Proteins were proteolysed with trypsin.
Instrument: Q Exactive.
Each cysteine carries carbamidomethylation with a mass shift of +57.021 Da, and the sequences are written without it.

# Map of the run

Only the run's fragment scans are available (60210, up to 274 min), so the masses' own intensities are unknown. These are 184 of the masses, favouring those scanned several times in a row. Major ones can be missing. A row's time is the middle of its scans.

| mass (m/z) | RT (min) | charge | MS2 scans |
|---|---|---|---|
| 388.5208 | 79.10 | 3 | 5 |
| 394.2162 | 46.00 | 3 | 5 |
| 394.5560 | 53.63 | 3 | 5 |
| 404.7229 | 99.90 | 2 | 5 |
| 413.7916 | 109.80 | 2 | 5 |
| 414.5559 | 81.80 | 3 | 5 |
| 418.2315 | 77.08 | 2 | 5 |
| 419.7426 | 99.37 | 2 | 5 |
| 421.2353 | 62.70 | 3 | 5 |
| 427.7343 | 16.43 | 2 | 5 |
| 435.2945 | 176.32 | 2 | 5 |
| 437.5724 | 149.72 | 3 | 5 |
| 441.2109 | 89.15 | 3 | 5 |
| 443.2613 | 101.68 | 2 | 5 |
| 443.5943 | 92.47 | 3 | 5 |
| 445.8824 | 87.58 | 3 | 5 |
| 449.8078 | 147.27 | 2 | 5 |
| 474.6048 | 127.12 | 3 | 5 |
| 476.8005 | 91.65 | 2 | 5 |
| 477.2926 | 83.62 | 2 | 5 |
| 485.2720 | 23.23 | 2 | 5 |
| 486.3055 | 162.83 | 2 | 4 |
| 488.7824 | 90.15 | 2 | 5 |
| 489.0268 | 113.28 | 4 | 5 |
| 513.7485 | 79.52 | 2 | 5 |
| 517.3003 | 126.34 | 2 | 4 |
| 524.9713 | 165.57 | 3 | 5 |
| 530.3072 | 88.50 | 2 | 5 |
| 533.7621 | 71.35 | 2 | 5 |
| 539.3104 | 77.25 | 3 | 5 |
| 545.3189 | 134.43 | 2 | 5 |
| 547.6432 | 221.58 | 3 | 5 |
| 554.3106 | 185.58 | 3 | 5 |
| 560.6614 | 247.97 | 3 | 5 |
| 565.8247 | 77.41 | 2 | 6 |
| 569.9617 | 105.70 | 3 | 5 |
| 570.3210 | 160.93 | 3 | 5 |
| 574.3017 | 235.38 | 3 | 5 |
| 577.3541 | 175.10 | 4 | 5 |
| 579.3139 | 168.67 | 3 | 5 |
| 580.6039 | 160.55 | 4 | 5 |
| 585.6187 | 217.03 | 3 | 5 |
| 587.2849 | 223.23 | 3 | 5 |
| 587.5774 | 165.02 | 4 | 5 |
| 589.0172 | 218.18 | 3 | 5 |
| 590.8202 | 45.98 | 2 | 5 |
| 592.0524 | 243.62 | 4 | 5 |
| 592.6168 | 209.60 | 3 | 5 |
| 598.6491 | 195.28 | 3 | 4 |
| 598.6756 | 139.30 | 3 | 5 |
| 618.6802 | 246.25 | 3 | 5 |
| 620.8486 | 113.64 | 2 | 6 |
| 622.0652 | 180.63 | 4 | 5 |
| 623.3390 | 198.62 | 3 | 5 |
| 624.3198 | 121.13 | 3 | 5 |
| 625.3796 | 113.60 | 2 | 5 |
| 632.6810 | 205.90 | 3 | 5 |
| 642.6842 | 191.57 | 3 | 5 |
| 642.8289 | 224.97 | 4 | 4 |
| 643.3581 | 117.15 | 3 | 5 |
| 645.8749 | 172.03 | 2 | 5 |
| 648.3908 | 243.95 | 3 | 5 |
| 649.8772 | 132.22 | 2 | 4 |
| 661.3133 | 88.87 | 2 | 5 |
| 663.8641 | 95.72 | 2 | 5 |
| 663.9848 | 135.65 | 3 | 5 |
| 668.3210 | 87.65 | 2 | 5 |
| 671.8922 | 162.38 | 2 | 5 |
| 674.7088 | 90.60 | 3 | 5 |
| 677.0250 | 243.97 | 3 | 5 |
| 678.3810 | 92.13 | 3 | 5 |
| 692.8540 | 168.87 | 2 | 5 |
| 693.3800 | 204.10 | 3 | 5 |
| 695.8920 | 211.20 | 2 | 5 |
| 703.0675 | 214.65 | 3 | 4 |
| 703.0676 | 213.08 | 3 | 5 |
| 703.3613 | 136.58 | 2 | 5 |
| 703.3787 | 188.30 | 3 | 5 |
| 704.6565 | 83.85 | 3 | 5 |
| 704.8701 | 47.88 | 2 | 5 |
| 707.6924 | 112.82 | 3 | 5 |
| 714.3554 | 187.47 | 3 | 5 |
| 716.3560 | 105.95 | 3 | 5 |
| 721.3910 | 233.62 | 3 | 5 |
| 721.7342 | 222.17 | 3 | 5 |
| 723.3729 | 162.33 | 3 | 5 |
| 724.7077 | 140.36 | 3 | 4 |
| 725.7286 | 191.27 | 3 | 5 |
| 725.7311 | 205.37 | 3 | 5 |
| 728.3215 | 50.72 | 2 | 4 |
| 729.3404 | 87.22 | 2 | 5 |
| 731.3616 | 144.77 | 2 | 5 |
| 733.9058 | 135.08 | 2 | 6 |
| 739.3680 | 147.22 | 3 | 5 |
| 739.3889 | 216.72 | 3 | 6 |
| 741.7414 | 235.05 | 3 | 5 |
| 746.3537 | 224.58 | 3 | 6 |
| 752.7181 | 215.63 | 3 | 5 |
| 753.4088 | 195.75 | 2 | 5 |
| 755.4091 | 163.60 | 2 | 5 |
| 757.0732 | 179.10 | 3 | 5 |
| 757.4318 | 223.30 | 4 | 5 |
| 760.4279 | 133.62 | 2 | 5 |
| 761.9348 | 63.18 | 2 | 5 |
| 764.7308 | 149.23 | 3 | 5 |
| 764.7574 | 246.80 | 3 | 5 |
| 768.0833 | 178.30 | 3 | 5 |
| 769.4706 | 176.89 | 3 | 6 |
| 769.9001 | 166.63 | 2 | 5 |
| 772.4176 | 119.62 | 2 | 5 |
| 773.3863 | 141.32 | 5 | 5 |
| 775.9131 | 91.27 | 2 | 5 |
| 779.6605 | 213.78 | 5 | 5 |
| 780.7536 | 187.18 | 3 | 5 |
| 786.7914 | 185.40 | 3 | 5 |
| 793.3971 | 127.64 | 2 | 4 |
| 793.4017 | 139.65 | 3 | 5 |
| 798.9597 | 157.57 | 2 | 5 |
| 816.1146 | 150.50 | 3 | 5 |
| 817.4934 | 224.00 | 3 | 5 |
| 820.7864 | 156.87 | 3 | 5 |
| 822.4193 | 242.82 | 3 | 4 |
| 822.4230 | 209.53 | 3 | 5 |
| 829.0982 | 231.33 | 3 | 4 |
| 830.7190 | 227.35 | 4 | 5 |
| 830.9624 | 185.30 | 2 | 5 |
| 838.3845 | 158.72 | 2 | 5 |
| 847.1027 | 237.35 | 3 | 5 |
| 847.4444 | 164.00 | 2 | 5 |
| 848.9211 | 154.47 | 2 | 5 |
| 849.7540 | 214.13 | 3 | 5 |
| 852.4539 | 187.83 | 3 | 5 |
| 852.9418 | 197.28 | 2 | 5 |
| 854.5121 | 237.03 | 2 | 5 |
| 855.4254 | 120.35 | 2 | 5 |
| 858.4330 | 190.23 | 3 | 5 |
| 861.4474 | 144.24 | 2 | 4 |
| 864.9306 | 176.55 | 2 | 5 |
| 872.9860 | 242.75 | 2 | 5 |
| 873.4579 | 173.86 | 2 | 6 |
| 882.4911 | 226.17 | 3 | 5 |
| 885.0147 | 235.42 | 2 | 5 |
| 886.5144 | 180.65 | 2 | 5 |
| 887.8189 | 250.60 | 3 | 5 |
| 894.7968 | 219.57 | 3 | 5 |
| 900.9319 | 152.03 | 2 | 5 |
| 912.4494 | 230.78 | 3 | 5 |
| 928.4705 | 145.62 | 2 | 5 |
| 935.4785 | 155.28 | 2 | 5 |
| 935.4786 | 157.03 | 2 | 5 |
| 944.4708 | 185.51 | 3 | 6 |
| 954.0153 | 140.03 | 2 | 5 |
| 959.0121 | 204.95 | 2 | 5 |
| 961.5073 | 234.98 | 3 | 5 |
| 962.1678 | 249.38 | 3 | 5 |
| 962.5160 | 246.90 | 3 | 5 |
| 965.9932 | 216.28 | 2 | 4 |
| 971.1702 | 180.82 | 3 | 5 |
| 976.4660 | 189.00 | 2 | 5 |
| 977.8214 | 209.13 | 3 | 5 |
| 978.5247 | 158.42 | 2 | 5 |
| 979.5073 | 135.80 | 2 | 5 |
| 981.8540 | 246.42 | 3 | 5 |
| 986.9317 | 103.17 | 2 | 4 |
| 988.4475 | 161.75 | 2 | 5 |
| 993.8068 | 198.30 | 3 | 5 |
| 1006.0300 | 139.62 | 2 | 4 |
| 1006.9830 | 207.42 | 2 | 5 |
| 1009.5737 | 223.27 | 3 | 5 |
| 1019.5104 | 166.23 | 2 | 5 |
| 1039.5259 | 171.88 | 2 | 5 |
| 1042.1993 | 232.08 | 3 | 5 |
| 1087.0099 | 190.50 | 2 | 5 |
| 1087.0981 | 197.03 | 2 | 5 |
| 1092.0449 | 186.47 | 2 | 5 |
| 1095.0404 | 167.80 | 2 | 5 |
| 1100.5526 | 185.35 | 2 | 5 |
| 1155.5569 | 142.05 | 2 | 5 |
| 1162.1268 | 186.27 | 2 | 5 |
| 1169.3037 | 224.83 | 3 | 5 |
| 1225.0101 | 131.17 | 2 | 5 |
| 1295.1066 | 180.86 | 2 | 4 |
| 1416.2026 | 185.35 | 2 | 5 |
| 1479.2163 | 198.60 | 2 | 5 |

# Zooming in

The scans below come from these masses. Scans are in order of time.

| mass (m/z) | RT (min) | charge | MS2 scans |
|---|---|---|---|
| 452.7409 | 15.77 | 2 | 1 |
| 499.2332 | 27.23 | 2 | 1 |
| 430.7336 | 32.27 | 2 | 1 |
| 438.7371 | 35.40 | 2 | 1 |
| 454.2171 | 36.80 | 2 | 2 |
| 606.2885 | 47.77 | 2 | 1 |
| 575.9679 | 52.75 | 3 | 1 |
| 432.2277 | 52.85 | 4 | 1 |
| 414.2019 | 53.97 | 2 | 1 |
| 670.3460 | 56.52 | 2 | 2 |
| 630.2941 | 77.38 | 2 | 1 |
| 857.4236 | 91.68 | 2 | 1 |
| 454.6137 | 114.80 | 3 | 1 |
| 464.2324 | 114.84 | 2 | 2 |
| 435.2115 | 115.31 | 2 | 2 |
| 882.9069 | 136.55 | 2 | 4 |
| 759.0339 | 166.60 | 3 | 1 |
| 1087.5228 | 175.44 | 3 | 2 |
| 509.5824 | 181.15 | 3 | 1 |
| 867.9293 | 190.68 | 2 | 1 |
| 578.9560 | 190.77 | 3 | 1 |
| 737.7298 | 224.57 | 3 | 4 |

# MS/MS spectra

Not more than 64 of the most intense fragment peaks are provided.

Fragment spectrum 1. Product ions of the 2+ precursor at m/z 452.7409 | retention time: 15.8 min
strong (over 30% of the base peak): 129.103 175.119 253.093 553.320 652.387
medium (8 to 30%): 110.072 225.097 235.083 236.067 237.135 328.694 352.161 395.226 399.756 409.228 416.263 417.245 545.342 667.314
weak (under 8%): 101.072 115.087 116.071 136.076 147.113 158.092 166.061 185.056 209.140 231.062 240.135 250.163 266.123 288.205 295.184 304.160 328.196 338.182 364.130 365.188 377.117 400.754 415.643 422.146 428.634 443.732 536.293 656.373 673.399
Likeliest peptide: DHVHQLR [very strong]
Fragment assignments: y1 = 175.119 | y2 = 288.205 | y3 = 416.263 | y4 = 553.320 | y5 = 652.387 | y6^2 = 395.226 | b2 = 253.093 | b3 = 352.161 | y1-17 = 158.092 | y4-17 = 536.293 | b2-18 = 235.083 | a2 = 225.097 | parent-18^2 = 443.732 | internal-HV-28 = 209.140 | internal-HV = 237.135 | internal-HQ = 266.123 | imm. Q = 101.072 | imm. H = 110.072

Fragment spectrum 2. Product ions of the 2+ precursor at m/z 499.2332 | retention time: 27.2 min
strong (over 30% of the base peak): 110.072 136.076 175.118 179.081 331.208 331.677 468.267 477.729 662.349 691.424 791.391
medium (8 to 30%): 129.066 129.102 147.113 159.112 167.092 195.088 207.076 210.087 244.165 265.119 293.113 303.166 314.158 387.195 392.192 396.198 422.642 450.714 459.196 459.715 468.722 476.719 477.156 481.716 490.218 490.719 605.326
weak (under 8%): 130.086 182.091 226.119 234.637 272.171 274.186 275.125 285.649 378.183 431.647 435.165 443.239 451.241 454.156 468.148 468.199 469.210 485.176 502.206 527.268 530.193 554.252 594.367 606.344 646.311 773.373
Likeliest peptide: unassigned

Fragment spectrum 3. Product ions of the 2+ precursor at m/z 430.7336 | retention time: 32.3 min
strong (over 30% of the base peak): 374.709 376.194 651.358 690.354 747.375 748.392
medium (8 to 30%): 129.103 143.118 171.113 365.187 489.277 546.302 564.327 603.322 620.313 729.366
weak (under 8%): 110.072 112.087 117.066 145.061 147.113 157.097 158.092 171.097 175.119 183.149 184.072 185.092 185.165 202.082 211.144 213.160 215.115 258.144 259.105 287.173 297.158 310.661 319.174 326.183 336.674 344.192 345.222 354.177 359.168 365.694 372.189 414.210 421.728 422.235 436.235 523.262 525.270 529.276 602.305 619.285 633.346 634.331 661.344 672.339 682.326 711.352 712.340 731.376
Likeliest peptide: IGSGGLGSGR [very strong]
Fragment assignments: y1 = 175.119 | y3 = 319.174 | y4 = 376.194 | y5 = 489.277 | y6 = 546.302 | y7 = 603.322 | y8 = 690.354 | y9 = 747.375 | b2 = 171.113 | b3 = 258.144 | b5 = 372.189 | y1-17 = 158.092 | y2-17 = 215.115 | y4-17 = 359.168 | y6-17 = 529.276 | y8-18 = 672.339 | y8-18^2 = 336.674 | y9-18 = 729.366 | y9-18^2 = 365.187 | b4-18 = 297.158 | b5-18 = 354.177 | a2 = 143.118 | a5 = 344.192 | parent-18^2 = 421.728 | internal-GS-28 = 117.066 | internal-GS = 145.061 | internal-GSG-18 = 184.072 | internal-GSG = 202.082 | internal-GSGG = 259.105 | imm. R-17 = 112.087

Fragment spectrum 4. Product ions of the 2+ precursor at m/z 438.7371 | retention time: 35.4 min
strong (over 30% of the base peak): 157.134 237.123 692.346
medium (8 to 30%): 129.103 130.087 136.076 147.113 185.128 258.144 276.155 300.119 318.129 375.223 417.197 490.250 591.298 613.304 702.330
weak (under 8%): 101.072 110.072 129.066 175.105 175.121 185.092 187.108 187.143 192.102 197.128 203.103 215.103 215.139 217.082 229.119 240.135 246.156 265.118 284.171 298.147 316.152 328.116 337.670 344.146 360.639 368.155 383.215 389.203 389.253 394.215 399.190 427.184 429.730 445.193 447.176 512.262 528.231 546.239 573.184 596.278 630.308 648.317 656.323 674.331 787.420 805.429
Likeliest peptide: ALTTDVEK [very strong]
Fragment assignments: y1 = 147.113 | y2 = 276.155 | y3 = 375.223 | y4 = 490.250 | y5 = 591.298 | y6 = 692.346 | y7 = 805.429 | b2 = 185.128 | y1-18 = 129.103 | y1-17 = 130.087 | y2-18 = 258.144 | y6-18 = 674.331 | y6-18^2 = 337.670 | y7-18 = 787.420 | y7-18^2 = 394.215 | a2 = 157.134 | parent-18^2 = 429.730 | internal-TT-18 = 185.092 | internal-DV-28 = 187.108 | internal-LT-28 = 187.143 | internal-LT-18 = 197.128 | internal-TT = 203.103 | internal-DV = 215.103 | internal-LT = 215.139 | internal-TD = 217.082 | internal-VE = 229.119 | internal-TTD-18 = 300.119 | internal-TDV = 316.152 | internal-TTD = 318.129 | internal-DVE = 344.146 | internal-TTDV = 417.197 | internal-TDVE = 445.193

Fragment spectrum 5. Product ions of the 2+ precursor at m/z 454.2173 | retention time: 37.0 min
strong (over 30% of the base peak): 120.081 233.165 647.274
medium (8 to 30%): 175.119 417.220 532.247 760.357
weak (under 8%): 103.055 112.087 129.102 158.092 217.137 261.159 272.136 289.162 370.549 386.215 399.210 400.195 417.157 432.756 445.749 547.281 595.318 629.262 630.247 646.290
Likeliest peptide: FLDDQNR [very strong]
Fragment assignments: y1 = 175.119 | y2 = 289.162 | y3 = 417.220 | y4 = 532.247 | y5 = 647.274 | y6 = 760.357 | b2 = 261.159 | y1-17 = 158.092 | y2-17 = 272.136 | y3-18 = 399.210 | y3-17 = 400.195 | y5-18 = 629.262 | y5-17 = 630.247 | a2 = 233.165 | imm. R-17 = 112.087 | imm. F = 120.081

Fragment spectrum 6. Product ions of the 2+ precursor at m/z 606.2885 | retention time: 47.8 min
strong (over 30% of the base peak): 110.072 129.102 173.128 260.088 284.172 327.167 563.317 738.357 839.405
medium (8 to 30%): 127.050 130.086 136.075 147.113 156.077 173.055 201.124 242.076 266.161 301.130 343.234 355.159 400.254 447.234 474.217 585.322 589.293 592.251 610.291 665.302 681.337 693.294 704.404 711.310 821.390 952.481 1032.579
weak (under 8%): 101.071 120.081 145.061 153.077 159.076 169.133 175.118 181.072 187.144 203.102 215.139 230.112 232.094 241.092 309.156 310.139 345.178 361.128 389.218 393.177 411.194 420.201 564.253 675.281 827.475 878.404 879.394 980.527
Likeliest peptide: GDSLAASYYHK [strong]
Fragment assignments: y1 = 147.113 | y2 = 284.172 | y3 = 447.234 | y4 = 610.291 | y7 = 839.405 | y7^2 = 420.201 | y8 = 952.481 | b2 = 173.055 | b3 = 260.088 | y1-18 = 129.102 | y1-17 = 130.086 | y2-18 = 266.161 | y7-18 = 821.390 | y7-18^2 = 411.194 | b3-18 = 242.076 | b4-18 = 355.159 | a2 = 145.061 | a3 = 232.094 | internal-AS = 159.076 | internal-SL-28 = 173.128 | internal-SL = 201.124 | internal-AAS = 230.112 | internal-YH = 301.130 | internal-AASY = 393.177 | imm. H = 110.072 | imm. Y = 136.075

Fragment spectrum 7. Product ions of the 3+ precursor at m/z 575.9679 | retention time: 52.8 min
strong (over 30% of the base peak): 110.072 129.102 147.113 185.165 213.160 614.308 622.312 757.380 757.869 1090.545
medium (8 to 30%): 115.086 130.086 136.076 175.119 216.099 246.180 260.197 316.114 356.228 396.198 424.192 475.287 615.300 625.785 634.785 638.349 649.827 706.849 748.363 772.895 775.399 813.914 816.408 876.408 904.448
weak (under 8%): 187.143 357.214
Likeliest peptide: VLTNAHSVEHYTQVK [very strong]
Fragment assignments: y1 = 147.113 | y2 = 246.180 | y4 = 475.287 | y5 = 638.349 | y6 = 775.399 | y7 = 904.448 | y9 = 1090.545 | y10^2 = 614.308 | y11^2 = 649.827 | y12^2 = 706.849 | y13^2 = 757.380 | y14^2 = 813.914 | b2 = 213.160 | y1-18 = 129.102 | y1-17 = 130.086 | y3-18 = 356.228 | y3-17 = 357.214 | y13-18^2 = 748.363 | a2 = 185.165 | internal-TN = 216.099 | internal-TNAH = 424.192 | imm. H = 110.072 | imm. Y = 136.076

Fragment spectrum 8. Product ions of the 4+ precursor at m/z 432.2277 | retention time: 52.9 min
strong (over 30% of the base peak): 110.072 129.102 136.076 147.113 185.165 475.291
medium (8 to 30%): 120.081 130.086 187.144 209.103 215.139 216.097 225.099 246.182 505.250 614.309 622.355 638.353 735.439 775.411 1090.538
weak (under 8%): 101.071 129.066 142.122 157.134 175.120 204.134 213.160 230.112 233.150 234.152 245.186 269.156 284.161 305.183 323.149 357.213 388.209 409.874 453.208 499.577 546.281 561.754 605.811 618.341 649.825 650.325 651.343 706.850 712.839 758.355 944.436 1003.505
Same neutral mass as scan 7, at another charge and at about the same time. Shared peaks include that scan's y2, y4, y5, y6, y9, y10^2, y11^2 and y12^2.
Likeliest peptide: VLTNAHSVEHYTQVK [very strong]
Fragment assignments: y1 = 147.113 | y2 = 246.182 | y4 = 475.291 | y5 = 638.353 | y6 = 775.411 | y6^2 = 388.209 | y8 = 1003.505 | y9 = 1090.538 | y10^2 = 614.309 | y10^3 = 409.874 | y11^2 = 649.825 | y12^2 = 706.850 | y13^3 = 505.250 | b2 = 213.160 | y1-18 = 129.102 | y1-17 = 130.086 | y3-17 = 357.213 | b6-18 = 618.341 | a2 = 185.165 | internal-LT-28 = 187.144 | internal-AH = 209.103 | internal-LT = 215.139 | internal-TN = 216.097 | internal-HS = 225.099 | internal-TQ = 230.112 | internal-NAH = 323.149 | internal-HSVE = 453.208 | imm. Q = 101.071 | imm. H = 110.072 | imm. Y = 136.076 | y11^2 M+1 = 650.325

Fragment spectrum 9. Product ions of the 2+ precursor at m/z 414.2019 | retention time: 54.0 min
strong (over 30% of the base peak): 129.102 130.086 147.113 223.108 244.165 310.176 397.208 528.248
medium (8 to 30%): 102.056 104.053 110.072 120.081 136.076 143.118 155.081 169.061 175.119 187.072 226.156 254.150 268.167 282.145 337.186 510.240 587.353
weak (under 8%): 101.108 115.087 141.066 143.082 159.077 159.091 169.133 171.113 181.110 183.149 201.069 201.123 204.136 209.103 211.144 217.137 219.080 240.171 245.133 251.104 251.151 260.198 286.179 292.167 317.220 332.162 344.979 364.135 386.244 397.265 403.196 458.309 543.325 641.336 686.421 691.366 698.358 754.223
Likeliest peptide: EGLMSYK [very strong]
Fragment assignments: y1 = 147.113 | y2 = 310.176 | y3 = 397.208 | y4 = 528.248 | y5 = 641.336 | y6 = 698.358 | b2 = 187.072 | y1-18 = 129.102 | y1-17 = 130.086 | y2-18 = 292.167 | y4-18 = 510.240 | b2-18 = 169.061 | b3-18 = 282.145 | a1 = 102.056 | a2 = 159.077 | internal-GL-28 = 143.118 | internal-GL = 171.113 | internal-MS-18 = 201.069 | internal-LM-28 = 217.137 | internal-MS = 219.080 | internal-SY-28 = 223.108 | internal-LM = 245.133 | internal-SY = 251.104 | internal-LMS = 332.162 | imm. K = 101.108 | imm. M = 104.053 | imm. Y = 136.076

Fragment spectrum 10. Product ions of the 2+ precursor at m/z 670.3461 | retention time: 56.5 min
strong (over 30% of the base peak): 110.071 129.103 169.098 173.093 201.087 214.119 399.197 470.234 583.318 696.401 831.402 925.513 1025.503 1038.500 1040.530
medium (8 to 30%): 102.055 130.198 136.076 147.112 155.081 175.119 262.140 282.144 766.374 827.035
Likeliest peptide: EAVDTQLIAHDK [very strong]
Fragment assignments: y1 = 147.112 | y2 = 262.140 | y3 = 399.197 | y4 = 470.234 | y5 = 583.318 | y6 = 696.401 | y8 = 925.513 | y9 = 1040.530 | b2 = 201.087 | y1-18 = 129.103 | b3-18 = 282.144 | a1 = 102.055 | a2 = 173.093 | imm. H = 110.071

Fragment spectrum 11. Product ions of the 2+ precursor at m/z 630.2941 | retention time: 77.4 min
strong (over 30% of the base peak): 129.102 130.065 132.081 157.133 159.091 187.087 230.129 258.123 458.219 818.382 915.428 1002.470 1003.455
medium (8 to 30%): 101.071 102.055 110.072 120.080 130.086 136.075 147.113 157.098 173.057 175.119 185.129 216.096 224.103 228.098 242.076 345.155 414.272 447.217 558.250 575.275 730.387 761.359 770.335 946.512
Likeliest peptide: AWSPGWQNADK [very strong]
Fragment assignments: y1 = 147.113 | y4 = 447.217 | y5 = 575.275 | y6 = 761.359 | y7 = 818.382 | y8 = 915.428 | y8^2 = 458.219 | y9 = 1002.470 | b2 = 258.123 | b3 = 345.155 | y1-18 = 129.102 | y1-17 = 130.086 | y5-17 = 558.250 | a2 = 230.129 | imm. Q = 101.071 | imm. W = 159.091

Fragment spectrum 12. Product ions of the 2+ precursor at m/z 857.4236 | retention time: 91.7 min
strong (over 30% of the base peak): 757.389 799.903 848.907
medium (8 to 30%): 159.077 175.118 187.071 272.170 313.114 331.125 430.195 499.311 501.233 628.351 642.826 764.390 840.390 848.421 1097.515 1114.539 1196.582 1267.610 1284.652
Likeliest peptide: DASGVAVELDEEARPR [very strong]
Fragment assignments: y1 = 175.118 | y2 = 272.170 | y4 = 499.311 | y5 = 628.351 | y6 = 757.389 | y9 = 1114.539 | y11 = 1284.652 | y11^2 = 642.826 | y14^2 = 764.390 | y15^2 = 799.903 | b2 = 187.071 | b4 = 331.125 | b5 = 430.195 | b6 = 501.233 | y9-17 = 1097.515 | y10-17 = 1196.582 | y11-17 = 1267.610 | b4-18 = 313.114 | a2 = 159.077 | parent-18^2 = 848.421 | parent-17^2 = 848.907

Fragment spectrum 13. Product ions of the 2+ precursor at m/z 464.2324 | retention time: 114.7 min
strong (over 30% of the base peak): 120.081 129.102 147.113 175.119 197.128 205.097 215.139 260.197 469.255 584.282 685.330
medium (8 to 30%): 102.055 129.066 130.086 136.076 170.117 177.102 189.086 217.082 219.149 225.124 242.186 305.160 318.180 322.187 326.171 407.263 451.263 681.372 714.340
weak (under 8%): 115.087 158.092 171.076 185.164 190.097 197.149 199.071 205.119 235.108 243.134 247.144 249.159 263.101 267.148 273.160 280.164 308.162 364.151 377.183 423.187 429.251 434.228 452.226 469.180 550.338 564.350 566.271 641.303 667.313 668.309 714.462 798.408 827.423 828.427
Likeliest peptide: EITDFFR [very strong]
Fragment assignments: y1 = 175.119 | y2 = 322.187 | y3 = 469.255 | y4 = 584.282 | y5 = 685.330 | y6 = 798.408 | b2 = 243.134 | y1-17 = 158.092 | y2-17 = 305.160 | y3-17 = 452.226 | y4-18 = 566.271 | y5-18 = 667.313 | y5-17 = 668.309 | b2-18 = 225.124 | b3-18 = 326.171 | a1 = 102.055 | a2 = 215.139 | internal-TD-28 = 189.086 | internal-TD-18 = 199.071 | internal-TD = 217.082 | internal-DF-28 = 235.108 | internal-DF = 263.101 | internal-TDF = 364.151 | imm. F = 120.081

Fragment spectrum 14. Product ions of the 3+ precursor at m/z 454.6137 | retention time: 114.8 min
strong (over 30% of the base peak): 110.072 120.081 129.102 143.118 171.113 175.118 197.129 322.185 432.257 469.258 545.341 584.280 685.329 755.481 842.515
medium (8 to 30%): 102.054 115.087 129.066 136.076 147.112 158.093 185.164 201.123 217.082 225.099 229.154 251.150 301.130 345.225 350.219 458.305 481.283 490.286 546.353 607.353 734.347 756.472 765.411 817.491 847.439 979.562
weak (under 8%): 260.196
Likeliest peptide: AVVLHSPILSGLR [very strong]
Fragment assignments: y1 = 175.118 | y3 = 345.225 | y4 = 432.257 | y5 = 545.341 | y7 = 755.481 | y8 = 842.515 | y9 = 979.562 | y9^2 = 490.286 | b2 = 171.113 | b6 = 607.353 | b8 = 817.491 | y1-17 = 158.093 | y9-18^2 = 481.283 | a2 = 143.118 | internal-LS = 201.123 | internal-HS = 225.099 | internal-LH = 251.150 | internal-VLH = 350.219 | imm. H = 110.072

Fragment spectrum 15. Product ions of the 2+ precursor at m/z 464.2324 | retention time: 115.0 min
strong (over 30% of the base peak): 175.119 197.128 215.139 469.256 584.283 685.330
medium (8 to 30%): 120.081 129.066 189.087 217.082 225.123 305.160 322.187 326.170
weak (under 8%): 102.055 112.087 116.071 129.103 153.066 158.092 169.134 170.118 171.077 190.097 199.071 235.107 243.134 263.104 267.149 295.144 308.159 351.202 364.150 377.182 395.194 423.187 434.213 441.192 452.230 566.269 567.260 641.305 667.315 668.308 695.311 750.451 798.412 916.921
Same precursor as scan 13 and at about the same time. Shared peaks include that scan's b2, y1, y2, y3, y4, y5 and y6.
Likeliest peptide: EITDFFR [very strong]
Fragment assignments: y1 = 175.119 | y2 = 322.187 | y3 = 469.256 | y4 = 584.283 | y5 = 685.330 | y6 = 798.412 | b2 = 243.134 | y1-17 = 158.092 | y2-17 = 305.160 | y3-17 = 452.230 | y4-18 = 566.269 | y4-17 = 567.260 | y5-18 = 667.315 | y5-17 = 668.308 | b2-18 = 225.123 | b3-18 = 326.170 | a1 = 102.055 | a2 = 215.139 | internal-TD-28 = 189.087 | internal-TD-18 = 199.071 | internal-TD = 217.082 | internal-DF-28 = 235.107 | internal-DF = 263.104 | internal-FF-28 = 267.149 | internal-FF = 295.144 | internal-TDF = 364.150 | imm. R-17 = 112.087 | imm. F = 120.081

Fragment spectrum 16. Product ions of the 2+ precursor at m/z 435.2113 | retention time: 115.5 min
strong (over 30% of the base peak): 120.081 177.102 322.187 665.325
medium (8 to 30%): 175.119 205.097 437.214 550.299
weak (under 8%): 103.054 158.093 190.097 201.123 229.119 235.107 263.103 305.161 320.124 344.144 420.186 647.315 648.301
Likeliest peptide: GFDLDFR [very strong]
Fragment assignments: y1 = 175.119 | y2 = 322.187 | y3 = 437.214 | y4 = 550.299 | y5 = 665.325 | b2 = 205.097 | b3 = 320.124 | y1-17 = 158.093 | y2-17 = 305.161 | y3-17 = 420.186 | y5-18 = 647.315 | y5-17 = 648.301 | a2 = 177.102 | internal-DL-28 = 201.123 | internal-DL = 229.119 | internal-FD-28 = 235.107 | internal-FD = 263.103 | internal-DLD = 344.144 | imm. F = 120.081

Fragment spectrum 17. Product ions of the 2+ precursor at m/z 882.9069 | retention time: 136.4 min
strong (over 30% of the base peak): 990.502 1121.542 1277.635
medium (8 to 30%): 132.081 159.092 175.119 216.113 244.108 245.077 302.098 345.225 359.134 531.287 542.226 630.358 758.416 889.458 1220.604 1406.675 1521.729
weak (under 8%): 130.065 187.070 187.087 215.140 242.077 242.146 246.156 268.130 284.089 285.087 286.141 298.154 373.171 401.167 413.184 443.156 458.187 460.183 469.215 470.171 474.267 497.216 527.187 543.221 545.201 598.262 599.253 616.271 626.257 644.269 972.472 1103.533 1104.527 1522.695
Likeliest peptide: GWDEGVMTMQVGEVAR [very strong]
Fragment assignments: y1 = 175.119 | y2 = 246.156 | y3 = 345.225 | y4 = 474.267 | y5 = 531.287 | y6 = 630.358 | y7 = 758.416 | y8 = 889.458 | y9 = 990.502 | y10 = 1121.542 | y11 = 1220.604 | y12 = 1277.635 | y13 = 1406.675 | b2 = 244.108 | b3 = 359.134 | b5 = 545.201 | b6 = 644.269 | y10-18 = 1103.533 | y10-17 = 1104.527 | b4-18 = 470.171 | b5-18 = 527.187 | b6-18 = 626.257 | a2 = 216.113 | a6 = 616.271 | internal-EG = 187.070 | internal-DE = 245.077 | internal-EGV-18 = 268.130 | internal-DEG-18 = 284.089 | internal-EGV = 286.141 | internal-DEG = 302.098 | internal-DEGV = 401.167 | imm. W = 159.092

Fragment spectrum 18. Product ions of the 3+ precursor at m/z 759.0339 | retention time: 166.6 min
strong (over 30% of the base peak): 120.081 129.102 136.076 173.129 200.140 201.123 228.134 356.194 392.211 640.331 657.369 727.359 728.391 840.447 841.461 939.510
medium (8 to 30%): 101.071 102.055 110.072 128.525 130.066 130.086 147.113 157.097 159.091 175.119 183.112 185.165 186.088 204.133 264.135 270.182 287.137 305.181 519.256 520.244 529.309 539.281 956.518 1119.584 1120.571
Likeliest peptide: NIQYWDTETGQVISTFSTGK [very strong]
Fragment assignments: y1 = 147.113 | y2 = 204.133 | y3 = 305.181 | y4 = 392.211 | y5 = 539.281 | y6 = 640.331 | y7 = 727.359 | y8 = 840.447 | y9 = 939.510 | b2 = 228.134 | b3 = 356.194 | b4 = 519.256 | y1-18 = 129.102 | y1-17 = 130.086 | a2 = 200.140 | internal-IS-28 = 173.129 | internal-IS-18 = 183.112 | internal-GQ = 186.088 | internal-IS = 201.123 | internal-TGQ = 287.137 | imm. Q = 101.071 | imm. E = 102.055 | imm. F = 120.081 | imm. Y = 136.076 | imm. W = 159.091

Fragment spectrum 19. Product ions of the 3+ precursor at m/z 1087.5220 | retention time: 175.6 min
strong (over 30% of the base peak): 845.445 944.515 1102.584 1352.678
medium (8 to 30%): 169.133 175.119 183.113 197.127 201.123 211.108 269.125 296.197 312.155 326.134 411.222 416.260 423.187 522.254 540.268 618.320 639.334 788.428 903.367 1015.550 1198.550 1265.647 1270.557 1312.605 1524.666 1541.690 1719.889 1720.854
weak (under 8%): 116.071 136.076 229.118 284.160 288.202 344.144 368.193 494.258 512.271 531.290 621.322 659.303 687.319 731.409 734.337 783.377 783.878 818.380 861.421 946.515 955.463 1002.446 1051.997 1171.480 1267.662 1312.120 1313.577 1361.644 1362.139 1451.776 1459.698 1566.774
Likeliest peptide: EVDPVVYNMLHEDPGNVSYSAVGGLSDQIR [very strong]
Fragment assignments: y1 = 175.119 | y2 = 288.202 | y3 = 416.260 | y4 = 531.290 | y5 = 618.320 | y6 = 731.409 | y7 = 788.428 | y8 = 845.445 | y9 = 944.515 | y10 = 1015.550 | y11 = 1102.584 | y12 = 1265.647 | y13 = 1352.678 | b2 = 229.118 | b3 = 344.144 | b5 = 540.268 | b6 = 639.334 | b13 = 1541.690 | b2-18 = 211.108 | b3-18 = 326.134 | b4-18 = 423.187 | b5-18 = 522.254 | b6-18 = 621.322 | b13-17 = 1524.666 | a2 = 201.123 | a5 = 512.271 | internal-PV-28 = 169.133 | internal-PV = 197.127 | internal-PGN = 269.125 | internal-PVV = 296.197 | internal-VDP = 312.155 | internal-PGNV = 368.193 | internal-VDPV = 411.222 | imm. Y = 136.076

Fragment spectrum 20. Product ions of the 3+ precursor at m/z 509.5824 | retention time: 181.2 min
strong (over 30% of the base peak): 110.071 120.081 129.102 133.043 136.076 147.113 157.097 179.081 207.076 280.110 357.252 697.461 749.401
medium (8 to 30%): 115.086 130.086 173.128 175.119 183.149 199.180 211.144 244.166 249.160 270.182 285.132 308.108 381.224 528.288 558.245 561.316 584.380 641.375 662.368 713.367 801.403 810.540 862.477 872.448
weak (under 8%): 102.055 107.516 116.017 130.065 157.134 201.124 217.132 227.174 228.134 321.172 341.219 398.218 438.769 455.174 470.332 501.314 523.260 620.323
Likeliest peptide: CFFSLACLFHPK [very strong]
Fragment assignments: y1 = 147.113 | y2 = 244.166 | y3 = 381.224 | y4 = 528.288 | y5 = 641.375 | y6 = 801.403 | y7 = 872.448 | b2 = 308.108 | b3 = 455.174 | y1-18 = 129.102 | y1-17 = 130.086 | a1 = 133.043 | a2 = 280.110 | internal-LFH = 398.218 | internal-CLFH = 558.245 | imm. H = 110.071 | imm. F = 120.081

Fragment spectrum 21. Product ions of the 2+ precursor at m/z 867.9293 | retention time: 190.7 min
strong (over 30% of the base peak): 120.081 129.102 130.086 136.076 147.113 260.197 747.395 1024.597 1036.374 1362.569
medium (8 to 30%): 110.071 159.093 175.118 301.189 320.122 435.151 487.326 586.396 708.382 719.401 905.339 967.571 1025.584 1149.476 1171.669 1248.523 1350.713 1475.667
Likeliest peptide: FGDDEFGHMLVNILK [very strong]
Fragment assignments: y1 = 147.113 | y2 = 260.197 | y4 = 487.326 | y5 = 586.396 | y8 = 967.571 | y9 = 1024.597 | y10 = 1171.669 | y12^2 = 708.382 | b3 = 320.122 | b4 = 435.151 | b8 = 905.339 | b9 = 1036.374 | b10 = 1149.476 | b11 = 1248.523 | b12 = 1362.569 | b13 = 1475.667 | y1-18 = 129.102 | y1-17 = 130.086 | imm. H = 110.071 | imm. F = 120.081

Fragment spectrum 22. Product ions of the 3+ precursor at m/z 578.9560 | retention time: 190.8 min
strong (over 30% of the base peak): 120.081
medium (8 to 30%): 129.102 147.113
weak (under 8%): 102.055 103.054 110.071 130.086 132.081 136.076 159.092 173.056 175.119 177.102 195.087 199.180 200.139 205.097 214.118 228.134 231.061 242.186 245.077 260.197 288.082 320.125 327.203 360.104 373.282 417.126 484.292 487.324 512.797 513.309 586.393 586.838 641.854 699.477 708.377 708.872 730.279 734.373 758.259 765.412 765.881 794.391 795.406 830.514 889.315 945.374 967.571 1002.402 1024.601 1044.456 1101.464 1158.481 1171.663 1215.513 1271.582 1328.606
The same neutral mass as scan 21, at another charge and at about the same time. The peaks in common include that scan's y1, y2, y4, y5, y8, y9, y10 and y12^2.
Likeliest peptide: FGDDEFGHMLVNILK [very strong]
Fragment assignments: y1 = 147.113 | y2 = 260.197 | y3 = 373.282 | y4 = 487.324 | y5 = 586.393 | y6 = 699.477 | y7 = 830.514 | y8 = 967.571 | y8^2 = 484.292 | y9 = 1024.601 | y9^2 = 512.797 | y10 = 1171.663 | y12^2 = 708.377 | y13^2 = 765.881 | y14^2 = 794.391 | b2 = 205.097 | b3 = 320.125 | y1-18 = 129.102 | y1-17 = 130.086 | y2-18 = 242.186 | y11-18^2 = 641.854 | a2 = 177.102 | internal-GD = 173.056 | internal-GH = 195.087 | internal-NI-28 = 200.139 | internal-VN = 214.118 | internal-NI = 228.134 | internal-DD = 231.061 | internal-DE = 245.077 | internal-GDD = 288.082 | internal-LVN = 327.203 | internal-DDE = 360.104 | internal-GDDE = 417.126 | imm. E = 102.055 | imm. H = 110.071 | imm. F = 120.081 | y12^2 M+1 = 708.872

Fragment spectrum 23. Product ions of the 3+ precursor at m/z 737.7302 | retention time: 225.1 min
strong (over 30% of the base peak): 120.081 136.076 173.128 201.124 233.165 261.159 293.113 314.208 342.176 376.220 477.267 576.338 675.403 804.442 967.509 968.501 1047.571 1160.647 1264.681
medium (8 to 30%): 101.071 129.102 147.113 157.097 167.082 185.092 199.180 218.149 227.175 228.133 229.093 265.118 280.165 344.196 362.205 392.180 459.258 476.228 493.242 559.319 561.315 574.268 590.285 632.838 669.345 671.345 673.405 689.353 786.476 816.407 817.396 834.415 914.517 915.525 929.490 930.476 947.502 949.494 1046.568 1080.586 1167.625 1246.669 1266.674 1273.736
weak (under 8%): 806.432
Likeliest peptide: LFSMINNLPTIYEVVTGTAK [very strong]
Fragment assignments: y1 = 147.113 | y2 = 218.149 | y4 = 376.220 | y5 = 477.267 | y6 = 576.338 | y7 = 675.403 | y8 = 804.442 | y9 = 967.509 | y10 = 1080.586 | b2 = 261.159 | y1-18 = 129.102 | y2-17 = 201.124 | y5-18 = 459.258 | y9-18 = 949.494 | a2 = 233.165 | internal-IN = 228.133 | internal-NN = 229.093 | internal-YE-28 = 265.118 | internal-YE = 293.113 | internal-INN = 342.176 | internal-YEV = 392.180 | imm. F = 120.081 | imm. Y = 136.076

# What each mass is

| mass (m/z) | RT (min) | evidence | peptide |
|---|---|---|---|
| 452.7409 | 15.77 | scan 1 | DHVHQLR |
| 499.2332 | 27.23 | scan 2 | no label |
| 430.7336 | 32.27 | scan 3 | IGSGGLGSGR |
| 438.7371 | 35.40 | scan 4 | ALTTDVEK |
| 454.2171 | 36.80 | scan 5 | FLDDQNR |
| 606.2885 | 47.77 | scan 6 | GDSLAASYYHK |
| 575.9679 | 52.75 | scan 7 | VLTNAHSVEHYTQVK |
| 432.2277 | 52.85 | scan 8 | VLTNAHSVEHYTQVK |
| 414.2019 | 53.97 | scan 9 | EGLMSYK |
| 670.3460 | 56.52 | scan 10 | EAVDTQLIAHDK |
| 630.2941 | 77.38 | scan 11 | AWSPGWQNADK |
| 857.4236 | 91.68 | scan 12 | DASGVAVELDEEARPR |
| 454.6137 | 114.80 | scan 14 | AVVLHSPILSGLR |
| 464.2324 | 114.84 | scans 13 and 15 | EITDFFR |
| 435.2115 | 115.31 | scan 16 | GFDLDFR |
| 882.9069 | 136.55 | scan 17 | GWDEGVMTMQVGEVAR |
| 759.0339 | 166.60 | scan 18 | NIQYWDTETGQVISTFSTGK |
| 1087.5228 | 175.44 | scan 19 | EVDPVVYNMLHEDPGNVSYSAVGGLSDQIR |
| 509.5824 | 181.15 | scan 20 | CFFSLACLFHPK |
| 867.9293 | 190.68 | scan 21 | FGDDEFGHMLVNILK |
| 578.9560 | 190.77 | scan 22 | FGDDEFGHMLVNILK |
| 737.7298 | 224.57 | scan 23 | LFSMINNLPTIYEVVTGTAK |